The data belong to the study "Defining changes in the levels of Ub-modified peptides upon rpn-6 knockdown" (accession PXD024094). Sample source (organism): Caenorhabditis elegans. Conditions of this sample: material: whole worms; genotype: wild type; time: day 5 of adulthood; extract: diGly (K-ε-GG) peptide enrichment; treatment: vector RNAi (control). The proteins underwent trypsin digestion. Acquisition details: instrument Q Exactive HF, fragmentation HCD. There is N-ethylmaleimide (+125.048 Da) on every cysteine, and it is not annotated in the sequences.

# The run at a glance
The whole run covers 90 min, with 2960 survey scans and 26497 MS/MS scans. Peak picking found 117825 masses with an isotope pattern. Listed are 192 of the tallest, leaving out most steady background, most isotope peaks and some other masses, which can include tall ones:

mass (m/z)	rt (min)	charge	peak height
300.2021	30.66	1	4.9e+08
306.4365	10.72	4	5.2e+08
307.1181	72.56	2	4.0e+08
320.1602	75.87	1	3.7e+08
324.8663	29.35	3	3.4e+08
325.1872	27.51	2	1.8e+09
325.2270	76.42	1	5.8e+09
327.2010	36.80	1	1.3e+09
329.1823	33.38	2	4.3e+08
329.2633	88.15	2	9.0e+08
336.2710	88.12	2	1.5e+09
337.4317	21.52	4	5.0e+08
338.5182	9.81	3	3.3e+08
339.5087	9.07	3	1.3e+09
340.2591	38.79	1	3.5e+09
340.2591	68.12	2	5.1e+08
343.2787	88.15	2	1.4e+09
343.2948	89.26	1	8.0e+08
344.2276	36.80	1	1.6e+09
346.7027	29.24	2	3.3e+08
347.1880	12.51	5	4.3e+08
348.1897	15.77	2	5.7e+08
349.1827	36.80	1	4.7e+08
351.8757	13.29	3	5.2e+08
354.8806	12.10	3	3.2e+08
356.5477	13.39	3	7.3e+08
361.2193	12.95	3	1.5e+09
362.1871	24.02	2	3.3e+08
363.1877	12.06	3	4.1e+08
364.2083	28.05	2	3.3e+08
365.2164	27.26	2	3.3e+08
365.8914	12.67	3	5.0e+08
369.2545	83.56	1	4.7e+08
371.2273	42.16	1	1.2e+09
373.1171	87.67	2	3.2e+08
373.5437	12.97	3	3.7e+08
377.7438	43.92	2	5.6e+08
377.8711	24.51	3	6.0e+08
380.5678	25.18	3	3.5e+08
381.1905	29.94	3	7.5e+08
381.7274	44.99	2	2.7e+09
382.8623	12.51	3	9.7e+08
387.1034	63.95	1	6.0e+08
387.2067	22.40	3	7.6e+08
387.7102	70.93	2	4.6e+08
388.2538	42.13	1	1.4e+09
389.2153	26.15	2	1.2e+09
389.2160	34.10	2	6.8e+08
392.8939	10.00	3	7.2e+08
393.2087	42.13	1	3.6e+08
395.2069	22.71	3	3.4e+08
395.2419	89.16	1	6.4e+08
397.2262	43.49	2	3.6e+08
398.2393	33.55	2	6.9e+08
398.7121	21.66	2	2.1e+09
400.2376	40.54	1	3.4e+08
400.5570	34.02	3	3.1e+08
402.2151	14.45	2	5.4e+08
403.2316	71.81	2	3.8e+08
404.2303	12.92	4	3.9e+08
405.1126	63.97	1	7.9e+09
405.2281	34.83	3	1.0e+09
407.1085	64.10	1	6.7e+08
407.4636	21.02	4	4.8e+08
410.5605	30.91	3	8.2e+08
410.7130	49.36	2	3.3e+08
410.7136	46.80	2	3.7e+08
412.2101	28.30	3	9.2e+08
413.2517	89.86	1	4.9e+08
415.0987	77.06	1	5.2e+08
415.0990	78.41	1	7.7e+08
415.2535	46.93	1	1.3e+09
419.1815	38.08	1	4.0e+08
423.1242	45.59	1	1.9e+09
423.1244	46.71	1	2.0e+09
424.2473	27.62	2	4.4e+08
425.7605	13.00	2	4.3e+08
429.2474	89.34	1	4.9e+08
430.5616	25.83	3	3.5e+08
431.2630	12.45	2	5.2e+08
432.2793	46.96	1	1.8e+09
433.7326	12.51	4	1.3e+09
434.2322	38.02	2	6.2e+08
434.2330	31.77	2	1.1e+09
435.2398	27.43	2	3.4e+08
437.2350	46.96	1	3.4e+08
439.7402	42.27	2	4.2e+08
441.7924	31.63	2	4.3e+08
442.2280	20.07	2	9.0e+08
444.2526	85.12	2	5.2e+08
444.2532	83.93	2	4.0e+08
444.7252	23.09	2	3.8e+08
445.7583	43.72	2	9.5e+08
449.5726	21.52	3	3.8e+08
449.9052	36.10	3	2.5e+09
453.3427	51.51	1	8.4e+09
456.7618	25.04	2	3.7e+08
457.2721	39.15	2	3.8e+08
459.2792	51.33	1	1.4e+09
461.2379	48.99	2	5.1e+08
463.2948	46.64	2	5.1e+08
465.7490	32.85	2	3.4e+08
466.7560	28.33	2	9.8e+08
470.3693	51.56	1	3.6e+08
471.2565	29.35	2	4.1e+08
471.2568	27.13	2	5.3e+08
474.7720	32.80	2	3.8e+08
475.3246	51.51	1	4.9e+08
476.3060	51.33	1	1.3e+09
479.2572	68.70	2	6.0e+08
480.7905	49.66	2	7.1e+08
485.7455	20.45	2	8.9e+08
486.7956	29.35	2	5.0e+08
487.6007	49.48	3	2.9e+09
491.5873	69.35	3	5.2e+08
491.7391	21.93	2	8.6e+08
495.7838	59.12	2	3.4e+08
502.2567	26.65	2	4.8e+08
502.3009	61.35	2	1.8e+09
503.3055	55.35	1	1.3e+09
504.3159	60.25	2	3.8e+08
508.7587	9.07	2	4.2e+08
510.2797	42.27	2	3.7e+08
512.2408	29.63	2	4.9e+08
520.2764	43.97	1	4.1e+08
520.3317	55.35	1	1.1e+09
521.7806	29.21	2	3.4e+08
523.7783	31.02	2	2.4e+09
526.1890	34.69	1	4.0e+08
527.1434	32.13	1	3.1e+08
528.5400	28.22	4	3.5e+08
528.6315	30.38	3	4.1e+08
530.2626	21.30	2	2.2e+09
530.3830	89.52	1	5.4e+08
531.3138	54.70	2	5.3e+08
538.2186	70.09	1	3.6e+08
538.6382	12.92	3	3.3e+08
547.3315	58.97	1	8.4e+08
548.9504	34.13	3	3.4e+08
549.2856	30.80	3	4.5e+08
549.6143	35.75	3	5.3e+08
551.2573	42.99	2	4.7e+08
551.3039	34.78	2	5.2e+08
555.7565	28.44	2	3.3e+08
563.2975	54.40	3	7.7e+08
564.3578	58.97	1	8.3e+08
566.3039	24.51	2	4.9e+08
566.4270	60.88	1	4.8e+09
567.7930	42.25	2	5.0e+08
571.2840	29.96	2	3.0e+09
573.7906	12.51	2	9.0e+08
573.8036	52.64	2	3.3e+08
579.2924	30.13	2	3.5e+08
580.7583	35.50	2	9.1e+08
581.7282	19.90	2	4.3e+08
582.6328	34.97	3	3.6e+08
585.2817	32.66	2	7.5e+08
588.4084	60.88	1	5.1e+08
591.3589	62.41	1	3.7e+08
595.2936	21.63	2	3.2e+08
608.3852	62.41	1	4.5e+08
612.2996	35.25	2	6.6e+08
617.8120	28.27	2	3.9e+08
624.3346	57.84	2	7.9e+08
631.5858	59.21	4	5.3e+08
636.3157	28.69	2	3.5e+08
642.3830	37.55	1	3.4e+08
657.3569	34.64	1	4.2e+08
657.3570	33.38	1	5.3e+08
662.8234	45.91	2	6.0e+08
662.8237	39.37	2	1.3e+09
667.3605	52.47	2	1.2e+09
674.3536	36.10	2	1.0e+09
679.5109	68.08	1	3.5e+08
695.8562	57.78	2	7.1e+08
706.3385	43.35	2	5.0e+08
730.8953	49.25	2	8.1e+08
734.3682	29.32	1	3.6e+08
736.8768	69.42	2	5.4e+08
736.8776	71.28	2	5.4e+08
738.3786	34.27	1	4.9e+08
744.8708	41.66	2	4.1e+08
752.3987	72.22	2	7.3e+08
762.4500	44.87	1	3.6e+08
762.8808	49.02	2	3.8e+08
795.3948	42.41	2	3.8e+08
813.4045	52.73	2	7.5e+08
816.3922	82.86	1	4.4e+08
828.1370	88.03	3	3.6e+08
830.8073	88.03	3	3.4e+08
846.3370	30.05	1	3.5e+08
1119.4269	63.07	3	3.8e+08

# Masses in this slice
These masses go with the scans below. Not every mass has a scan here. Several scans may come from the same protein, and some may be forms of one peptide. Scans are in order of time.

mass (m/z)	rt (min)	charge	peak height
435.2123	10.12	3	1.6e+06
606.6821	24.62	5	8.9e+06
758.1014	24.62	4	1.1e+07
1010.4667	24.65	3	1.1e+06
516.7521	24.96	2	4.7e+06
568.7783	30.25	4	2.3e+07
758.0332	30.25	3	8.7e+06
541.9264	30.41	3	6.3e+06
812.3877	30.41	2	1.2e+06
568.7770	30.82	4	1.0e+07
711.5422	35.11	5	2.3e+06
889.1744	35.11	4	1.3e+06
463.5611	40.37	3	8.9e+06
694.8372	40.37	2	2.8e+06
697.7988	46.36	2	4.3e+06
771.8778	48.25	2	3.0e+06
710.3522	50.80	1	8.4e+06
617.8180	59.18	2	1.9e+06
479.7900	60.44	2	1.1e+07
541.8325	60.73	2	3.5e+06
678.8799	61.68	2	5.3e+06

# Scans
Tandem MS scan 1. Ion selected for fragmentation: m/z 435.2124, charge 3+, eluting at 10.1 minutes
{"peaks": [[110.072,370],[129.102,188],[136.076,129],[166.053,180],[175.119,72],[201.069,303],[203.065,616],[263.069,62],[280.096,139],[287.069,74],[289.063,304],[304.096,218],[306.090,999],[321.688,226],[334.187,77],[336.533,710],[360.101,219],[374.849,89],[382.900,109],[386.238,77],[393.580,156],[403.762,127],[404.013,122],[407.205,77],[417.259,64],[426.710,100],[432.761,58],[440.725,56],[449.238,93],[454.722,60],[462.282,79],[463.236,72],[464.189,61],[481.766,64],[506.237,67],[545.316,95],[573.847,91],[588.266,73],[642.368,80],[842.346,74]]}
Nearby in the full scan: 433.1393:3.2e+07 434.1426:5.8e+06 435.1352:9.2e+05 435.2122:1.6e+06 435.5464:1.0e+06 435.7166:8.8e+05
Fragment annotation: 166.053 y1 +M(+15.99), 280.096 y2 +N, 842.346 y7, 588.266 y10^2 +PVH, 462.282 b4, 463.236 b8^2, 263.069 y2-17, 454.722 b8-17^2, 110.072 imm(H)
Likeliest peptide: KPVHPNDHVNM(+15.99)
ID confidence: fairly high, 90%
From: Probable fumarate hydratase, mitochondrial (fum-1, O17214)

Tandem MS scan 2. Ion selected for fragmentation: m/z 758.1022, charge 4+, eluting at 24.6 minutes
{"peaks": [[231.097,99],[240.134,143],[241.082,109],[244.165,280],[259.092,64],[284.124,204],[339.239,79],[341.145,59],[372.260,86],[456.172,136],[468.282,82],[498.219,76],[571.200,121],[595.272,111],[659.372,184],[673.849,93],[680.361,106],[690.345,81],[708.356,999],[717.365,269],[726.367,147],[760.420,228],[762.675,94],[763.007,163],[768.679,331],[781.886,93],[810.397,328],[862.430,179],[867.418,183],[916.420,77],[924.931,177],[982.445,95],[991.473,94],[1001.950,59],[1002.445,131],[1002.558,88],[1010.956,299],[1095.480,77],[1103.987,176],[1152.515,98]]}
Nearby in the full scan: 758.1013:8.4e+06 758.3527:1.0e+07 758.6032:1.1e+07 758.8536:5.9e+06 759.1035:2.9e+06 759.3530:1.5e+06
Fragment annotation: 244.165 y2 +PK, 372.260 y3 +K, 659.372 y6 +GTE, 760.420 y7 +T, 1002.558 y8 +K(+114.04), 673.849 y11^2 +SEQ, 717.365 y12^2 +S, 781.886 y13^2 +E, 810.397 y14^2 +G, 867.418 y15^2 +N, 924.931 y16^2 +D, 982.445 y17^2 +D, 1010.956 y18^2 +G, 1103.987 y20^2 +GE, 1152.515 y21^2 +P, 768.679 y21^3, 259.092 b2 +EE, 726.367 b6, 916.420 y16-17^2, 1001.950 y18-18^2, 1002.445 y18-17^2, 1095.480 y20-17^2, 241.082 b2-18, 498.219 b4-18, 595.272 b5-18, 708.356 b6-18, 862.430 b8-18, 991.473 b9-18, 231.097 a2, 284.124 int(PGE), 339.239 int(KPL), 341.145 int(PGEG), 456.172 int(PGEGD), 468.282 int(EKPL), 571.200 int(PGEGDD)
Likeliest peptide: EEEKPLPGEGDDNGESSEQK(+114.04)TGTEKPK
ID confidence: high, 99%
From: BSD domain-containing protein (CELE_Y97E10AR.6, Q965R9)

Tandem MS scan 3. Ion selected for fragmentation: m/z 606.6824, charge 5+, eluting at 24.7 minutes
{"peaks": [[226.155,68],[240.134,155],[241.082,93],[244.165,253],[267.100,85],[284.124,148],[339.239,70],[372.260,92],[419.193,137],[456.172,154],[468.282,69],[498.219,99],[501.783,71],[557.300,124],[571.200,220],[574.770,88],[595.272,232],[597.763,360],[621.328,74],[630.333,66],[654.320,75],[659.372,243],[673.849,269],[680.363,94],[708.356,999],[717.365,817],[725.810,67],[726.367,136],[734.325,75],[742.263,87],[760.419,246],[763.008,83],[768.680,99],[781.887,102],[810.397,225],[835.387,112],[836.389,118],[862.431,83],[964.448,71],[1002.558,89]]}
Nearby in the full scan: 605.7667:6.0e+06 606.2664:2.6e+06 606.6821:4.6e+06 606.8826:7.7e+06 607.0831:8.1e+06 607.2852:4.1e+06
The same neutral mass as scan 2, in a different charge state and at about the same time. Shared peaks include that scan's y6, y7, y8, y11^2, y12^2, y13^2, y14^2 and y21^3.
Fragment annotation: 244.165 y2 +PK, 372.260 y3 +K, 659.372 y6 +GTE, 760.419 y7 +T, 1002.558 y8 +K(+114.04), 501.783 y8^2, 630.333 y10^2 +EQ, 673.849 y11^2 +S, 717.365 y12^2 +S, 781.887 y13^2 +E, 810.397 y14^2 +G, 768.680 y21^3, 726.367 b6, 226.155 y2-18, 557.300 y9-17^2, 621.328 y10-18^2, 241.082 b2-18, 498.219 b4-18, 595.272 b5-18, 708.356 b6-18, 862.431 b8-18, 284.124 int(PGE), 339.239 int(KPL), 456.172 int(PGEGD), 468.282 int(EKPL), 571.200 int(PGEGDD)
Likeliest peptide: EEEKPLPGEGDDNGESSEQK(+114.04)TGTEKPK
ID confidence: fairly high, 90%
From: BSD domain-containing protein (CELE_Y97E10AR.6, Q965R9)

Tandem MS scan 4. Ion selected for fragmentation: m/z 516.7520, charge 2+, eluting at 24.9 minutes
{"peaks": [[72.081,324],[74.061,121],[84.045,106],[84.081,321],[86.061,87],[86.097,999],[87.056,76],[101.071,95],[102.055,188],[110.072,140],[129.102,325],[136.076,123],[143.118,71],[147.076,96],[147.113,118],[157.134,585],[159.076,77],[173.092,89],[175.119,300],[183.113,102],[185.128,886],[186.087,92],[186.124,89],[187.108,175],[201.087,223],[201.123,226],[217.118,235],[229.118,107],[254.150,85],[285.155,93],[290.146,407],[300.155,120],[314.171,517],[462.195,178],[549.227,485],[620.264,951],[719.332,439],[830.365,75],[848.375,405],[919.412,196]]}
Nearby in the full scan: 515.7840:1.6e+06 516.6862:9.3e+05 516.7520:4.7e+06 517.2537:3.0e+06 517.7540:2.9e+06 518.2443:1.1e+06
Fragment annotation: 175.119 y1 +R, 290.146 y2 +D, 462.195 y4 +GD, 549.227 y5 +S, 620.264 y6 +A, 719.332 y7 +V, 848.375 y8 +E, 919.412 y9 +A, 185.128 b2 +LA, 314.171 b3 +E, 830.365 y8-18, 157.134 a2, 159.076 int(AS), 173.092 int(AE-28), 201.087 int(AE), 201.123 int(EV-28), 229.118 int(EV), 300.155 int(AEV), 72.081 imm(V), 84.045 imm(E-18), 86.097 imm(L/I), 102.055 imm(E)
Likeliest peptide: LAEVASGDDR
ID confidence: high, 99%
From: 14-3-3-like protein 2 (ftt-2, Q20655)

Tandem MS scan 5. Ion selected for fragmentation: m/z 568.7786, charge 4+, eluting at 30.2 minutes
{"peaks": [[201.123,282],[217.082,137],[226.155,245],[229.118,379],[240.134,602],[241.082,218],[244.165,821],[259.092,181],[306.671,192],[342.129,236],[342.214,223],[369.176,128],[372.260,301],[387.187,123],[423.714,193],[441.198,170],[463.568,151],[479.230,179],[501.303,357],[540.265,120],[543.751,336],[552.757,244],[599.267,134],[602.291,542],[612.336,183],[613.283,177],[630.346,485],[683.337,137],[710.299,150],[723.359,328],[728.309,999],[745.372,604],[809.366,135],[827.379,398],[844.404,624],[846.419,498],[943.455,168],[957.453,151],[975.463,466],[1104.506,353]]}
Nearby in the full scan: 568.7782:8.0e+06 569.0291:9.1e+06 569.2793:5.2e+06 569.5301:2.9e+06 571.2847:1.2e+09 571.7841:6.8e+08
Fragment annotation: 244.165 y2 +PK, 372.260 y3 +K, 501.303 y4 +E, 630.346 y5 +E, 745.372 y6 +D, 846.419 y7 +T, 423.714 y7^2, 975.463 y8 +E, 1104.506 y9 +E, 552.757 y9^2, 602.291 y10^2 +V, 723.359 y11^2 +K(+114.04), 943.455 y15^2, 259.092 b2 +(+42.01)-SE, 387.187 b3 +K, 613.283 b5 +PE, 728.309 b6 +D, 827.379 b7 +V, 226.155 y2-18, 612.336 y5-18, 306.671 y5-18^2, 957.453 y8-18, 479.230 y8-18^2, 543.751 y9-18^2, 241.082 b2-18, 369.176 b3-18, 710.299 b6-18, 809.366 b7-18, 201.123 int(VE-28), 217.082 int(TD), 229.118 int(VE), 342.129 int(PED), 342.214 int(VK(+114.04)), 441.198 int(PEDV), 683.337 int(PEDVK(+114.04))
Likeliest peptide: (+42.01)-SEKPEDVK(+114.04)VEETDEEKPK
ID confidence: high, 99%
From: BSD domain-containing protein (CELE_Y97E10AR.6, Q965R9)

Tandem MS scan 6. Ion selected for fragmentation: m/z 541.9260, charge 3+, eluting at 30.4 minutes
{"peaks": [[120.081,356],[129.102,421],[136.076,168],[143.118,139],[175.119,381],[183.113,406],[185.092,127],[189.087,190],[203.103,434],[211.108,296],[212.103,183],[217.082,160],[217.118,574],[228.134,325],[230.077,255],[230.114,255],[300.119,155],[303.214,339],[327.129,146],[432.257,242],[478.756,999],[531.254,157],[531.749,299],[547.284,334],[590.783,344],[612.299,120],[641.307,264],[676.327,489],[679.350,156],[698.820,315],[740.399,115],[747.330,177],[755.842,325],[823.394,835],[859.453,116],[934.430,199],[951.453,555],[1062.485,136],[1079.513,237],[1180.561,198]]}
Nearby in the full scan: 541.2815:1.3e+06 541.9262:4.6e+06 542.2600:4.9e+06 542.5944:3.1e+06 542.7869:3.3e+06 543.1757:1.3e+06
Fragment annotation: 175.119 y1 +R, 303.214 y2 +K, 432.257 y3 +E, 547.284 y4 +D, 676.327 y5 +E, 823.394 y6 +F, 951.453 y7 +Q, 1079.513 y8 +Q, 1180.561 y9 +T, 590.783 y9^2, 641.307 y10^2 +T, 698.820 y11^2 +D, 755.842 y12^2 +N, 228.134 b2 +LN, 934.430 y7-17, 1062.485 y8-17, 531.254 y8-18^2, 531.749 y8-17^2, 747.330 y12-17^2, 211.108 b2-17, 185.092 int(TT-18), 189.087 int(DT-28), 203.103 int(TT), 212.103 int(TQ-18), 217.082 int(DT), 230.077 int(ND), 230.114 int(TQ), 120.081 imm(F)
Likeliest peptide: LNDTTQQFEDEKR
ID confidence: high, 99%
From: Myosin-11 (nmy-1, Q20641)

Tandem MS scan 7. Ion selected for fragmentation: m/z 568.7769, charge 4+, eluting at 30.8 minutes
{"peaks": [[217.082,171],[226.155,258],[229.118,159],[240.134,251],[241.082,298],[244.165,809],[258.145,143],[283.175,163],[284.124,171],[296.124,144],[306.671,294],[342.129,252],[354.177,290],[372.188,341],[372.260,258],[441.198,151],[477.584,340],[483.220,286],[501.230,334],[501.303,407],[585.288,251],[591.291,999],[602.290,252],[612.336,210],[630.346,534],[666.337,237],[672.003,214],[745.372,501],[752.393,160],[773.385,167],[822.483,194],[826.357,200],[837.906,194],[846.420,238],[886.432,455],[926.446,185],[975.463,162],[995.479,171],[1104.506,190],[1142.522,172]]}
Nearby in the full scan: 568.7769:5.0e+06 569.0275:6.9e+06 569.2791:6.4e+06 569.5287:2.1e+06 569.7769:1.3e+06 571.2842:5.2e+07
The same precursor as scan 5. A modification may sit on another residue here, which would move the fragments between the two sites. The peaks in common include scan 5's y3, y4, y5, y6, y7, y8, y9 and y10^2.
Fragment annotation: 244.165 y2 +PK, 372.260 y3 +K, 501.303 y4 +E, 630.346 y5 +E, 745.372 y6 +D, 846.420 y7 +T, 975.463 y8 +E, 1104.506 y9 +E, 602.290 y10^2 +V, 666.337 y11^2 +K, 477.584 y12^3 +V, 773.385 y13^2 +D, 837.906 y14^2 +E, 886.432 y15^2 +P, 591.291 y15^3, 672.003 y16^3 +K(+114.04), 501.230 b3 +(+42.01)-SEK(+114.04), 226.155 y2-18, 612.336 y5-18, 306.671 y5-18^2, 241.082 b2-18, 483.220 b3-18, 217.082 int(TD), 229.118 int(VE), 240.134 int(EK-18), 258.145 int(EK), 342.129 int(PED), 354.177 int(EK(+114.04)-18), 372.188 int(EK(+114.04)), 441.198 int(PEDV)
Likeliest peptide: (+42.01)-SEK(+114.04)PEDVKVEETDEEKPK
ID confidence: high, 99%
From: BSD domain-containing protein (CELE_Y97E10AR.6, Q965R9)

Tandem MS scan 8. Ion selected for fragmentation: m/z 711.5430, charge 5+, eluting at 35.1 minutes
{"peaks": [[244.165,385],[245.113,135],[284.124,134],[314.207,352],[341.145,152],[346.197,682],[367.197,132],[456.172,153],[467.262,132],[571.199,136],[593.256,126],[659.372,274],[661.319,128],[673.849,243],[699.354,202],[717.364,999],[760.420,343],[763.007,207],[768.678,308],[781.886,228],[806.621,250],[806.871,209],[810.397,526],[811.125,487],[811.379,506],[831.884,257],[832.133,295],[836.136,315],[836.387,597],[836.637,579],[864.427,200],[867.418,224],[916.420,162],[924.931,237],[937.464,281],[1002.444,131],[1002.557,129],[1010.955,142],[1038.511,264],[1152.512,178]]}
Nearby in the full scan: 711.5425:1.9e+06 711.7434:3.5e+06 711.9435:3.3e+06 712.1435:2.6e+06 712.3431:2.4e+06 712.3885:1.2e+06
Compared with scan 2, the neutral mass is about 524.30 Da heavier. The peaks in common include scan 2's y12^2, y13^2, y14^2, y15^2, y16^2, y18^2, y21^2 and y21^3.
Fragment annotation: 244.165 y2 +PK, 659.372 y6, 760.420 y7 +T, 1002.557 y8 +K(+114.04), 673.849 y11^2 +SEQ, 717.364 y12^2 +S, 781.886 y13^2 +E, 810.397 y14^2 +G, 867.418 y15^2 +N, 924.931 y16^2 +D, 1010.955 y18^2 +GD, 1152.512 y21^2 +PGE, 768.678 y21^3, 314.207 b3 +LVT, 916.420 y16-17^2, 1002.444 y18-17^2, 284.124 int(PGE), 341.145 int(PNE), 456.172 int(PGEGD), 571.199 int(PGEGDD)
Likeliest peptide: LVTPNEEEKPLPGEGDDNGESSEQK(+114.04)TGTEKPK
ID confidence: fairly high, 90%
From: BSD domain-containing protein (CELE_Y97E10AR.6, Q965R9)

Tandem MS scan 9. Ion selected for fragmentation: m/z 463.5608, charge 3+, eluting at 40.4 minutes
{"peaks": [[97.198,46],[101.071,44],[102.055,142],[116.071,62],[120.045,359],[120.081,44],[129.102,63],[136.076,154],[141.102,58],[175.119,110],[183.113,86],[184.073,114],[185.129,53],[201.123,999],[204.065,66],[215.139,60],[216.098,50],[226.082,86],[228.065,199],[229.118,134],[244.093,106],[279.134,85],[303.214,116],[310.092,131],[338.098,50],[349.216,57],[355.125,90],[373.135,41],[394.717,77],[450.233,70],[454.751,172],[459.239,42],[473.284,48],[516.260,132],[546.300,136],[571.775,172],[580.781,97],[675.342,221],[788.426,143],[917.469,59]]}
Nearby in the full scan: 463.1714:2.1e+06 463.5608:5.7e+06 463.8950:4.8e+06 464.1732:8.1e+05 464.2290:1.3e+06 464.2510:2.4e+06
Fragment annotation: 175.119 y1 +R, 303.214 y2 +K, 546.300 y4 +NE, 675.342 y5 +E, 788.426 y6 +L, 394.717 y6^2, 917.469 y7 +E, 459.239 y7^2, 516.260 y8^2 +N, 580.781 y9^2 +E, 229.118 b2 +DL, 450.233 y7-18^2, 571.775 y9-18^2, 201.123 a2, 216.098 int(EN-28), 226.082 int(EN-18), 244.093 int(EN), 355.125 int(ENE-18), 373.135 int(ENE), 102.055 imm(E)
Likeliest peptide: DLENELENEKR
ID confidence: high, 99%
From: Myosin-11 (nmy-1, Q20641)

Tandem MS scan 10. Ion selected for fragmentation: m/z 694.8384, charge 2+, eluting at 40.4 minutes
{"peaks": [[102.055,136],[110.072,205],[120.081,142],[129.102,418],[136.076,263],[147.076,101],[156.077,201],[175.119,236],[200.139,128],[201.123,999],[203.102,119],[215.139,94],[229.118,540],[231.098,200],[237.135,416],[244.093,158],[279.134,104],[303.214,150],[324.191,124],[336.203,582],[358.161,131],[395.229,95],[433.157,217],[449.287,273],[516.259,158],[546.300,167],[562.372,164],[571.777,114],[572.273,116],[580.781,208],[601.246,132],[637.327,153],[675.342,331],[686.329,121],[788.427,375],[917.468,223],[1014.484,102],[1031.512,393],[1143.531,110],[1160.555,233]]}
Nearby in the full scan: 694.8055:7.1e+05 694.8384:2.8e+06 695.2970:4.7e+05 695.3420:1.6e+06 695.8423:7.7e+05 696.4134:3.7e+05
Same neutral mass as scan 9, in a different charge state and at about the same time. Shared peaks include that scan's y1, y2, y4, y5, y6, y7, y8^2 and y9^2.
Fragment annotation: 175.119 y1 +R, 303.214 y2 +K, 546.300 y4 +NE, 675.342 y5 +E, 788.427 y6 +L, 917.468 y7 +E, 1031.512 y8 +N, 516.259 y8^2, 1160.555 y9 +E, 580.781 y9^2, 637.327 y10^2 +L, 229.118 b2 +DL, 358.161 b3 +E, 601.246 b5 +NE, 1014.484 y8-17, 1143.531 y9-17, 571.777 y9-18^2, 572.273 y9-17^2, 201.123 a2, 686.329 precursor-17^2, 244.093 int(EN), 102.055 imm(E)
Likeliest peptide: DLENELENEKR
ID confidence: high, 99%
From: Myosin-11 (nmy-1, Q20641)

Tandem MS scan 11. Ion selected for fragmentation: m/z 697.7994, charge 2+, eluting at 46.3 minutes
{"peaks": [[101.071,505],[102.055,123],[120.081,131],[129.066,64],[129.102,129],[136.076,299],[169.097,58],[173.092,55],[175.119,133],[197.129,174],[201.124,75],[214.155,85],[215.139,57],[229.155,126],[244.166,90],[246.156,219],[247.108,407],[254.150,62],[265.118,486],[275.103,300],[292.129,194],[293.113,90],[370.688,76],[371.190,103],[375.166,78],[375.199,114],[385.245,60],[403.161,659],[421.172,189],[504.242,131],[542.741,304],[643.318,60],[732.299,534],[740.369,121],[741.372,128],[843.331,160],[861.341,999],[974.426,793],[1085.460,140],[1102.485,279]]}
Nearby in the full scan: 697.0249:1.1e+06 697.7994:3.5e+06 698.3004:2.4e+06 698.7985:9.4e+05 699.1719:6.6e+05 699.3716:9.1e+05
Fragment annotation: 175.119 y1 +R, 246.156 y2 +A, 375.199 y3 +E, 504.242 y4 +E, 732.299 y5 +C, 861.341 y6 +E, 974.426 y7 +I, 1102.485 y8 +Q, 293.113 b2 +EY, 421.172 b3 +Q, 843.331 y6-18, 1085.460 y8-17, 542.741 y8-18^2, 275.103 b2-18, 403.161 b3-18, 102.055 a1, 265.118 a2, 292.129 int(YQ), 371.190 int(QIE), 101.071 imm(Q), 136.076 imm(Y)
Likeliest peptide: EYQIECEEAR
ID confidence: high, 99%
From: Myosin-11 (nmy-1, Q20641)

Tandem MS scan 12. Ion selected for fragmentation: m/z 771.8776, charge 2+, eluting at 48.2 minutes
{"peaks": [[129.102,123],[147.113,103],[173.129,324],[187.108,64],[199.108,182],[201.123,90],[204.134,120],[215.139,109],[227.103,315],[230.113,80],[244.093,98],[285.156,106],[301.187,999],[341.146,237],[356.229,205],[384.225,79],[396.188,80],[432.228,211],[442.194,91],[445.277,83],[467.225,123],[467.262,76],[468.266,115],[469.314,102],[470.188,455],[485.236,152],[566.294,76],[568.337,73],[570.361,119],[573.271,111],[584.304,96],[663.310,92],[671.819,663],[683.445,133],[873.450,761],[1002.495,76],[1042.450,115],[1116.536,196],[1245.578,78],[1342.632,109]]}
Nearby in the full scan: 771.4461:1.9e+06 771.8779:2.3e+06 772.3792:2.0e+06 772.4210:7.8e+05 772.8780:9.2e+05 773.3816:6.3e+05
Fragment annotation: 147.113 y1 +K, 204.134 y2 +G, 301.187 y3 +P, 432.228 y4 +M, 873.450 y9, 1002.495 y10 +E, 1116.536 y11 +N, 1245.578 y12 +E, 1342.632 y13 +P, 671.819 y13^2, 201.123 b2 +SL, 129.102 y1-18, 187.108 y2-17, 663.310 y13-17^2, 173.129 a2, 199.108 int(PE-28), 227.103 int(PE), 244.093 int(EN), 341.146 int(PEN), 470.188 int(PENE), 573.271 int(PGSSIM)
Likeliest peptide: SLPENEPGSSIMPGK
ID confidence: high, 99%
From: Probable fumarate hydratase, mitochondrial (fum-1, O17214)

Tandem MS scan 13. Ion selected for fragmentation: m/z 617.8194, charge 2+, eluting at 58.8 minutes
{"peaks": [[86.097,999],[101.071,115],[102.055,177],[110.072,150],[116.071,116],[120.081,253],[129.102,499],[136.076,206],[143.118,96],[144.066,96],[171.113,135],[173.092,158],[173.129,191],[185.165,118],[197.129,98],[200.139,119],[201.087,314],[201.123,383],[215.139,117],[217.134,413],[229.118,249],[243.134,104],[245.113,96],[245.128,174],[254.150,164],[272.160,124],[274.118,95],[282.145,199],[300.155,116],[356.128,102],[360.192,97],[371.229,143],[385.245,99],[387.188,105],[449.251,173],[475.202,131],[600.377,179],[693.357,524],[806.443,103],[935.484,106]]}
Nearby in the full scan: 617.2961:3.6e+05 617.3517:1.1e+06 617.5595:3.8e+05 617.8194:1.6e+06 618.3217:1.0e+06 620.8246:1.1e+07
Fragment annotation: 245.113 y2 +PE, 693.357 y6, 806.443 y7 +L, 935.484 y8 +E, 201.087 b2 +EA, 300.155 b3 +V, 282.145 b3-18, 102.055 a1, 173.092 a2, 272.160 a3, 449.251 int(PLTH), 86.097 imm(L/I), 110.072 imm(H)
Likeliest peptide: EAVELPLTHPE
ID confidence: high, 99%
From: Probable 26S proteasome regulatory subunit 4 (rpt-2, O16368)

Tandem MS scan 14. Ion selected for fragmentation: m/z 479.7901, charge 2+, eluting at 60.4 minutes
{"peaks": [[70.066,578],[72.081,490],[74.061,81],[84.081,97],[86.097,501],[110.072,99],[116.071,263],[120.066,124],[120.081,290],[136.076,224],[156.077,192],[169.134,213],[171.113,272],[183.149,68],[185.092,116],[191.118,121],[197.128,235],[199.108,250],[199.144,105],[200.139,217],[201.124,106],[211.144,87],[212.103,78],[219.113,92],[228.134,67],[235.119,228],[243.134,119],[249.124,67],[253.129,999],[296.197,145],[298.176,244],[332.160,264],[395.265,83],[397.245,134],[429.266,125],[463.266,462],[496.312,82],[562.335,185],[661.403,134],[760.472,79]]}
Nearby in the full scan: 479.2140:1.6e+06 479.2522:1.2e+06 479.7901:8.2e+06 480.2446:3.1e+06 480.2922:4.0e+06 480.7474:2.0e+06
Fragment annotation: 156.077 y1 +H, 253.129 y2 +P, 463.266 y4 +PL, 562.335 y5 +V, 661.403 y6 +V, 760.472 y7 +V, 429.266 y8^2 +P, 199.108 b2 +TP, 298.176 b3 +V, 397.245 b4 +V, 496.312 b5 +V, 235.119 y2-18, 74.061 a1, 171.113 a2, 169.134 int(PV-28), 183.149 int(PL-28), 197.128 int(PV), 199.144 int(VV), 211.144 int(PL), 296.197 int(PVV), 395.265 int(PVVV), 70.066 imm(P), 72.081 imm(V), 86.097 imm(L/I), 110.072 imm(H)
Likeliest peptide: TPVVVPLPH
ID confidence: high, 99%
From: PEST proteolytic signal-containing nuclear protein (CELE_Y69A2AR.28, Q95XH0)

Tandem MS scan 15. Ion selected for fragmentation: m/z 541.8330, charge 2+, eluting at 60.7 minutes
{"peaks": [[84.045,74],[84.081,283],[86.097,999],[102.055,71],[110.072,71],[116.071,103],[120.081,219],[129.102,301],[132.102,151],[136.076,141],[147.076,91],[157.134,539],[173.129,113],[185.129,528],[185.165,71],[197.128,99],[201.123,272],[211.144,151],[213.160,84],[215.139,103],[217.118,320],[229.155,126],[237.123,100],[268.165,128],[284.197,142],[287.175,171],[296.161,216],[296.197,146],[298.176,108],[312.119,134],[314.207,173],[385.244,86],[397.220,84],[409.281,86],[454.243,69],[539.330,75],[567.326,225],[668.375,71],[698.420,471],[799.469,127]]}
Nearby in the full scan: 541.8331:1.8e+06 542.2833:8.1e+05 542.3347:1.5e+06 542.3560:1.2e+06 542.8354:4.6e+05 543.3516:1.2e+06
Fragment annotation: none
Likeliest peptide: unidentified

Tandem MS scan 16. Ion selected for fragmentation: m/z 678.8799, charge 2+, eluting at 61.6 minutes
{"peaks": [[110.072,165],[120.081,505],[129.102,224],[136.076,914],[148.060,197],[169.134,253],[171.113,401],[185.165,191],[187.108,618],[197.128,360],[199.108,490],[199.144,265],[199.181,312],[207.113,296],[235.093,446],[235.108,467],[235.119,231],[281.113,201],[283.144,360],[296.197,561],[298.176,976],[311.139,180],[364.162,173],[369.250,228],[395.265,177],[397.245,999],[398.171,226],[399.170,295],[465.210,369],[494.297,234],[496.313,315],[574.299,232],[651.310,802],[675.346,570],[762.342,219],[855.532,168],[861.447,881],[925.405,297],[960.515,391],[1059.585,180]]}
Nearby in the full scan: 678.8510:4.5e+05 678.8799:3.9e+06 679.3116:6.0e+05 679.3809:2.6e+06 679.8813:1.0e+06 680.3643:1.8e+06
Compared with scan 14, this peptide measures about 398.18 Da heavier. Shared peaks include scan 14's b2, b3, b4 and b5. Shifted by that mass: that scan's y2 to 651.310 (y6 here), y4 to 861.447 (y8 here), y5 to 960.515 (y9 here), y6 to 1059.585 (y10 here).
Fragment annotation: 187.108 y2 +PA, 651.310 y6, 861.447 y8 +PL, 960.515 y9 +V, 1059.585 y10 +V, 199.108 b2 +TP, 298.176 b3 +V, 397.245 b4 +V, 496.313 b5 +V, 171.113 a2, 369.250 a4, 169.134 int(PV-28), 197.128 int(PV), 199.144 int(VV), 235.119 int(PH), 296.197 int(PVV), 364.162 int(PHE), 395.265 int(PVVV), 465.210 int(PHET), 574.299 int(PLPHE), 675.346 int(PLPHET), 110.072 imm(H)
Likeliest peptide: TPVVVPLPHETPA
ID confidence: high, 99%
From: PEST proteolytic signal-containing nuclear protein (CELE_Y69A2AR.28, Q95XH0)

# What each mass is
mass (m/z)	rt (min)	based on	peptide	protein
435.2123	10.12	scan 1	KPVHPNDHVNM(+15.99)	fum-1
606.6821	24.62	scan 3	EEEKPLPGEGDDNGESSEQK(+114.04)TGTEKPK	BSD domain-containing protein (Q965R9)
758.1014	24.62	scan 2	EEEKPLPGEGDDNGESSEQK(+114.04)TGTEKPK	BSD domain-containing protein (Q965R9)
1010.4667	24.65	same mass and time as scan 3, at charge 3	EEEKPLPGEGDDNGESSEQK(+114.04)TGTEKPK	BSD domain-containing protein (Q965R9)
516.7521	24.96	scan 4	LAEVASGDDR	ftt-2
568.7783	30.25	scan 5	(+42.01)-SEKPEDVK(+114.04)VEETDEEKPK	BSD domain-containing protein (Q965R9)
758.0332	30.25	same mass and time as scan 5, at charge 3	(+42.01)-SEKPEDVK(+114.04)VEETDEEKPK	BSD domain-containing protein (Q965R9)
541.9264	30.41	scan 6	LNDTTQQFEDEKR	nmy-1
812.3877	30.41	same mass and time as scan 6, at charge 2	LNDTTQQFEDEKR	nmy-1
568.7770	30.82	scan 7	(+42.01)-SEK(+114.04)PEDVKVEETDEEKPK	BSD domain-containing protein (Q965R9)
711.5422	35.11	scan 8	LVTPNEEEKPLPGEGDDNGESSEQK(+114.04)TGTEKPK	BSD domain-containing protein (Q965R9)
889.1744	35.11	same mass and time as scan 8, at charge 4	LVTPNEEEKPLPGEGDDNGESSEQK(+114.04)TGTEKPK	BSD domain-containing protein (Q965R9)
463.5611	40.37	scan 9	DLENELENEKR	nmy-1
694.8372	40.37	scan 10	DLENELENEKR	nmy-1
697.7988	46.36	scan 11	EYQIECEEAR	nmy-1
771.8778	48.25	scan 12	SLPENEPGSSIMPGK	fum-1
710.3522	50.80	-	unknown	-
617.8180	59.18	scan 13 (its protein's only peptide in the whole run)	EAVELPLTHPE	rpt-2 (rests on one peptide)
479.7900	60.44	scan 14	TPVVVPLPH	PEST proteolytic signal-containing nuclear protein (Q95XH0)
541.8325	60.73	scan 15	unknown	-
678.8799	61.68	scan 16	TPVVVPLPHETPA	PEST proteolytic signal-containing nuclear protein (Q95XH0)

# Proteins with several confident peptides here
- Scans 1 and 12: 2 peptides of Probable fumarate hydratase, mitochondrial (fum-1, O17214). These scans cover residues 164-174 and 348-362 of its 501 residues.
- Scans 2, 3, 5, 7 and 8: 3 peptides of BSD domain-containing protein (CELE_Y97E10AR.6, Q965R9). These scans cover residues 2-19 and 105-136 of its 368 residues.
- Scans 6, 9, 10 and 11: 3 peptides of Myosin-11 (nmy-1, Q20641). These scans cover residues 1597-1607, 1653-1662 and 1845-1857 of its 1963 residues.
- Scans 14 and 16: 2 peptides of PEST proteolytic signal-containing nuclear protein (CELE_Y69A2AR.28, Q95XH0). These scans cover residues 38-50 of its 108 residues.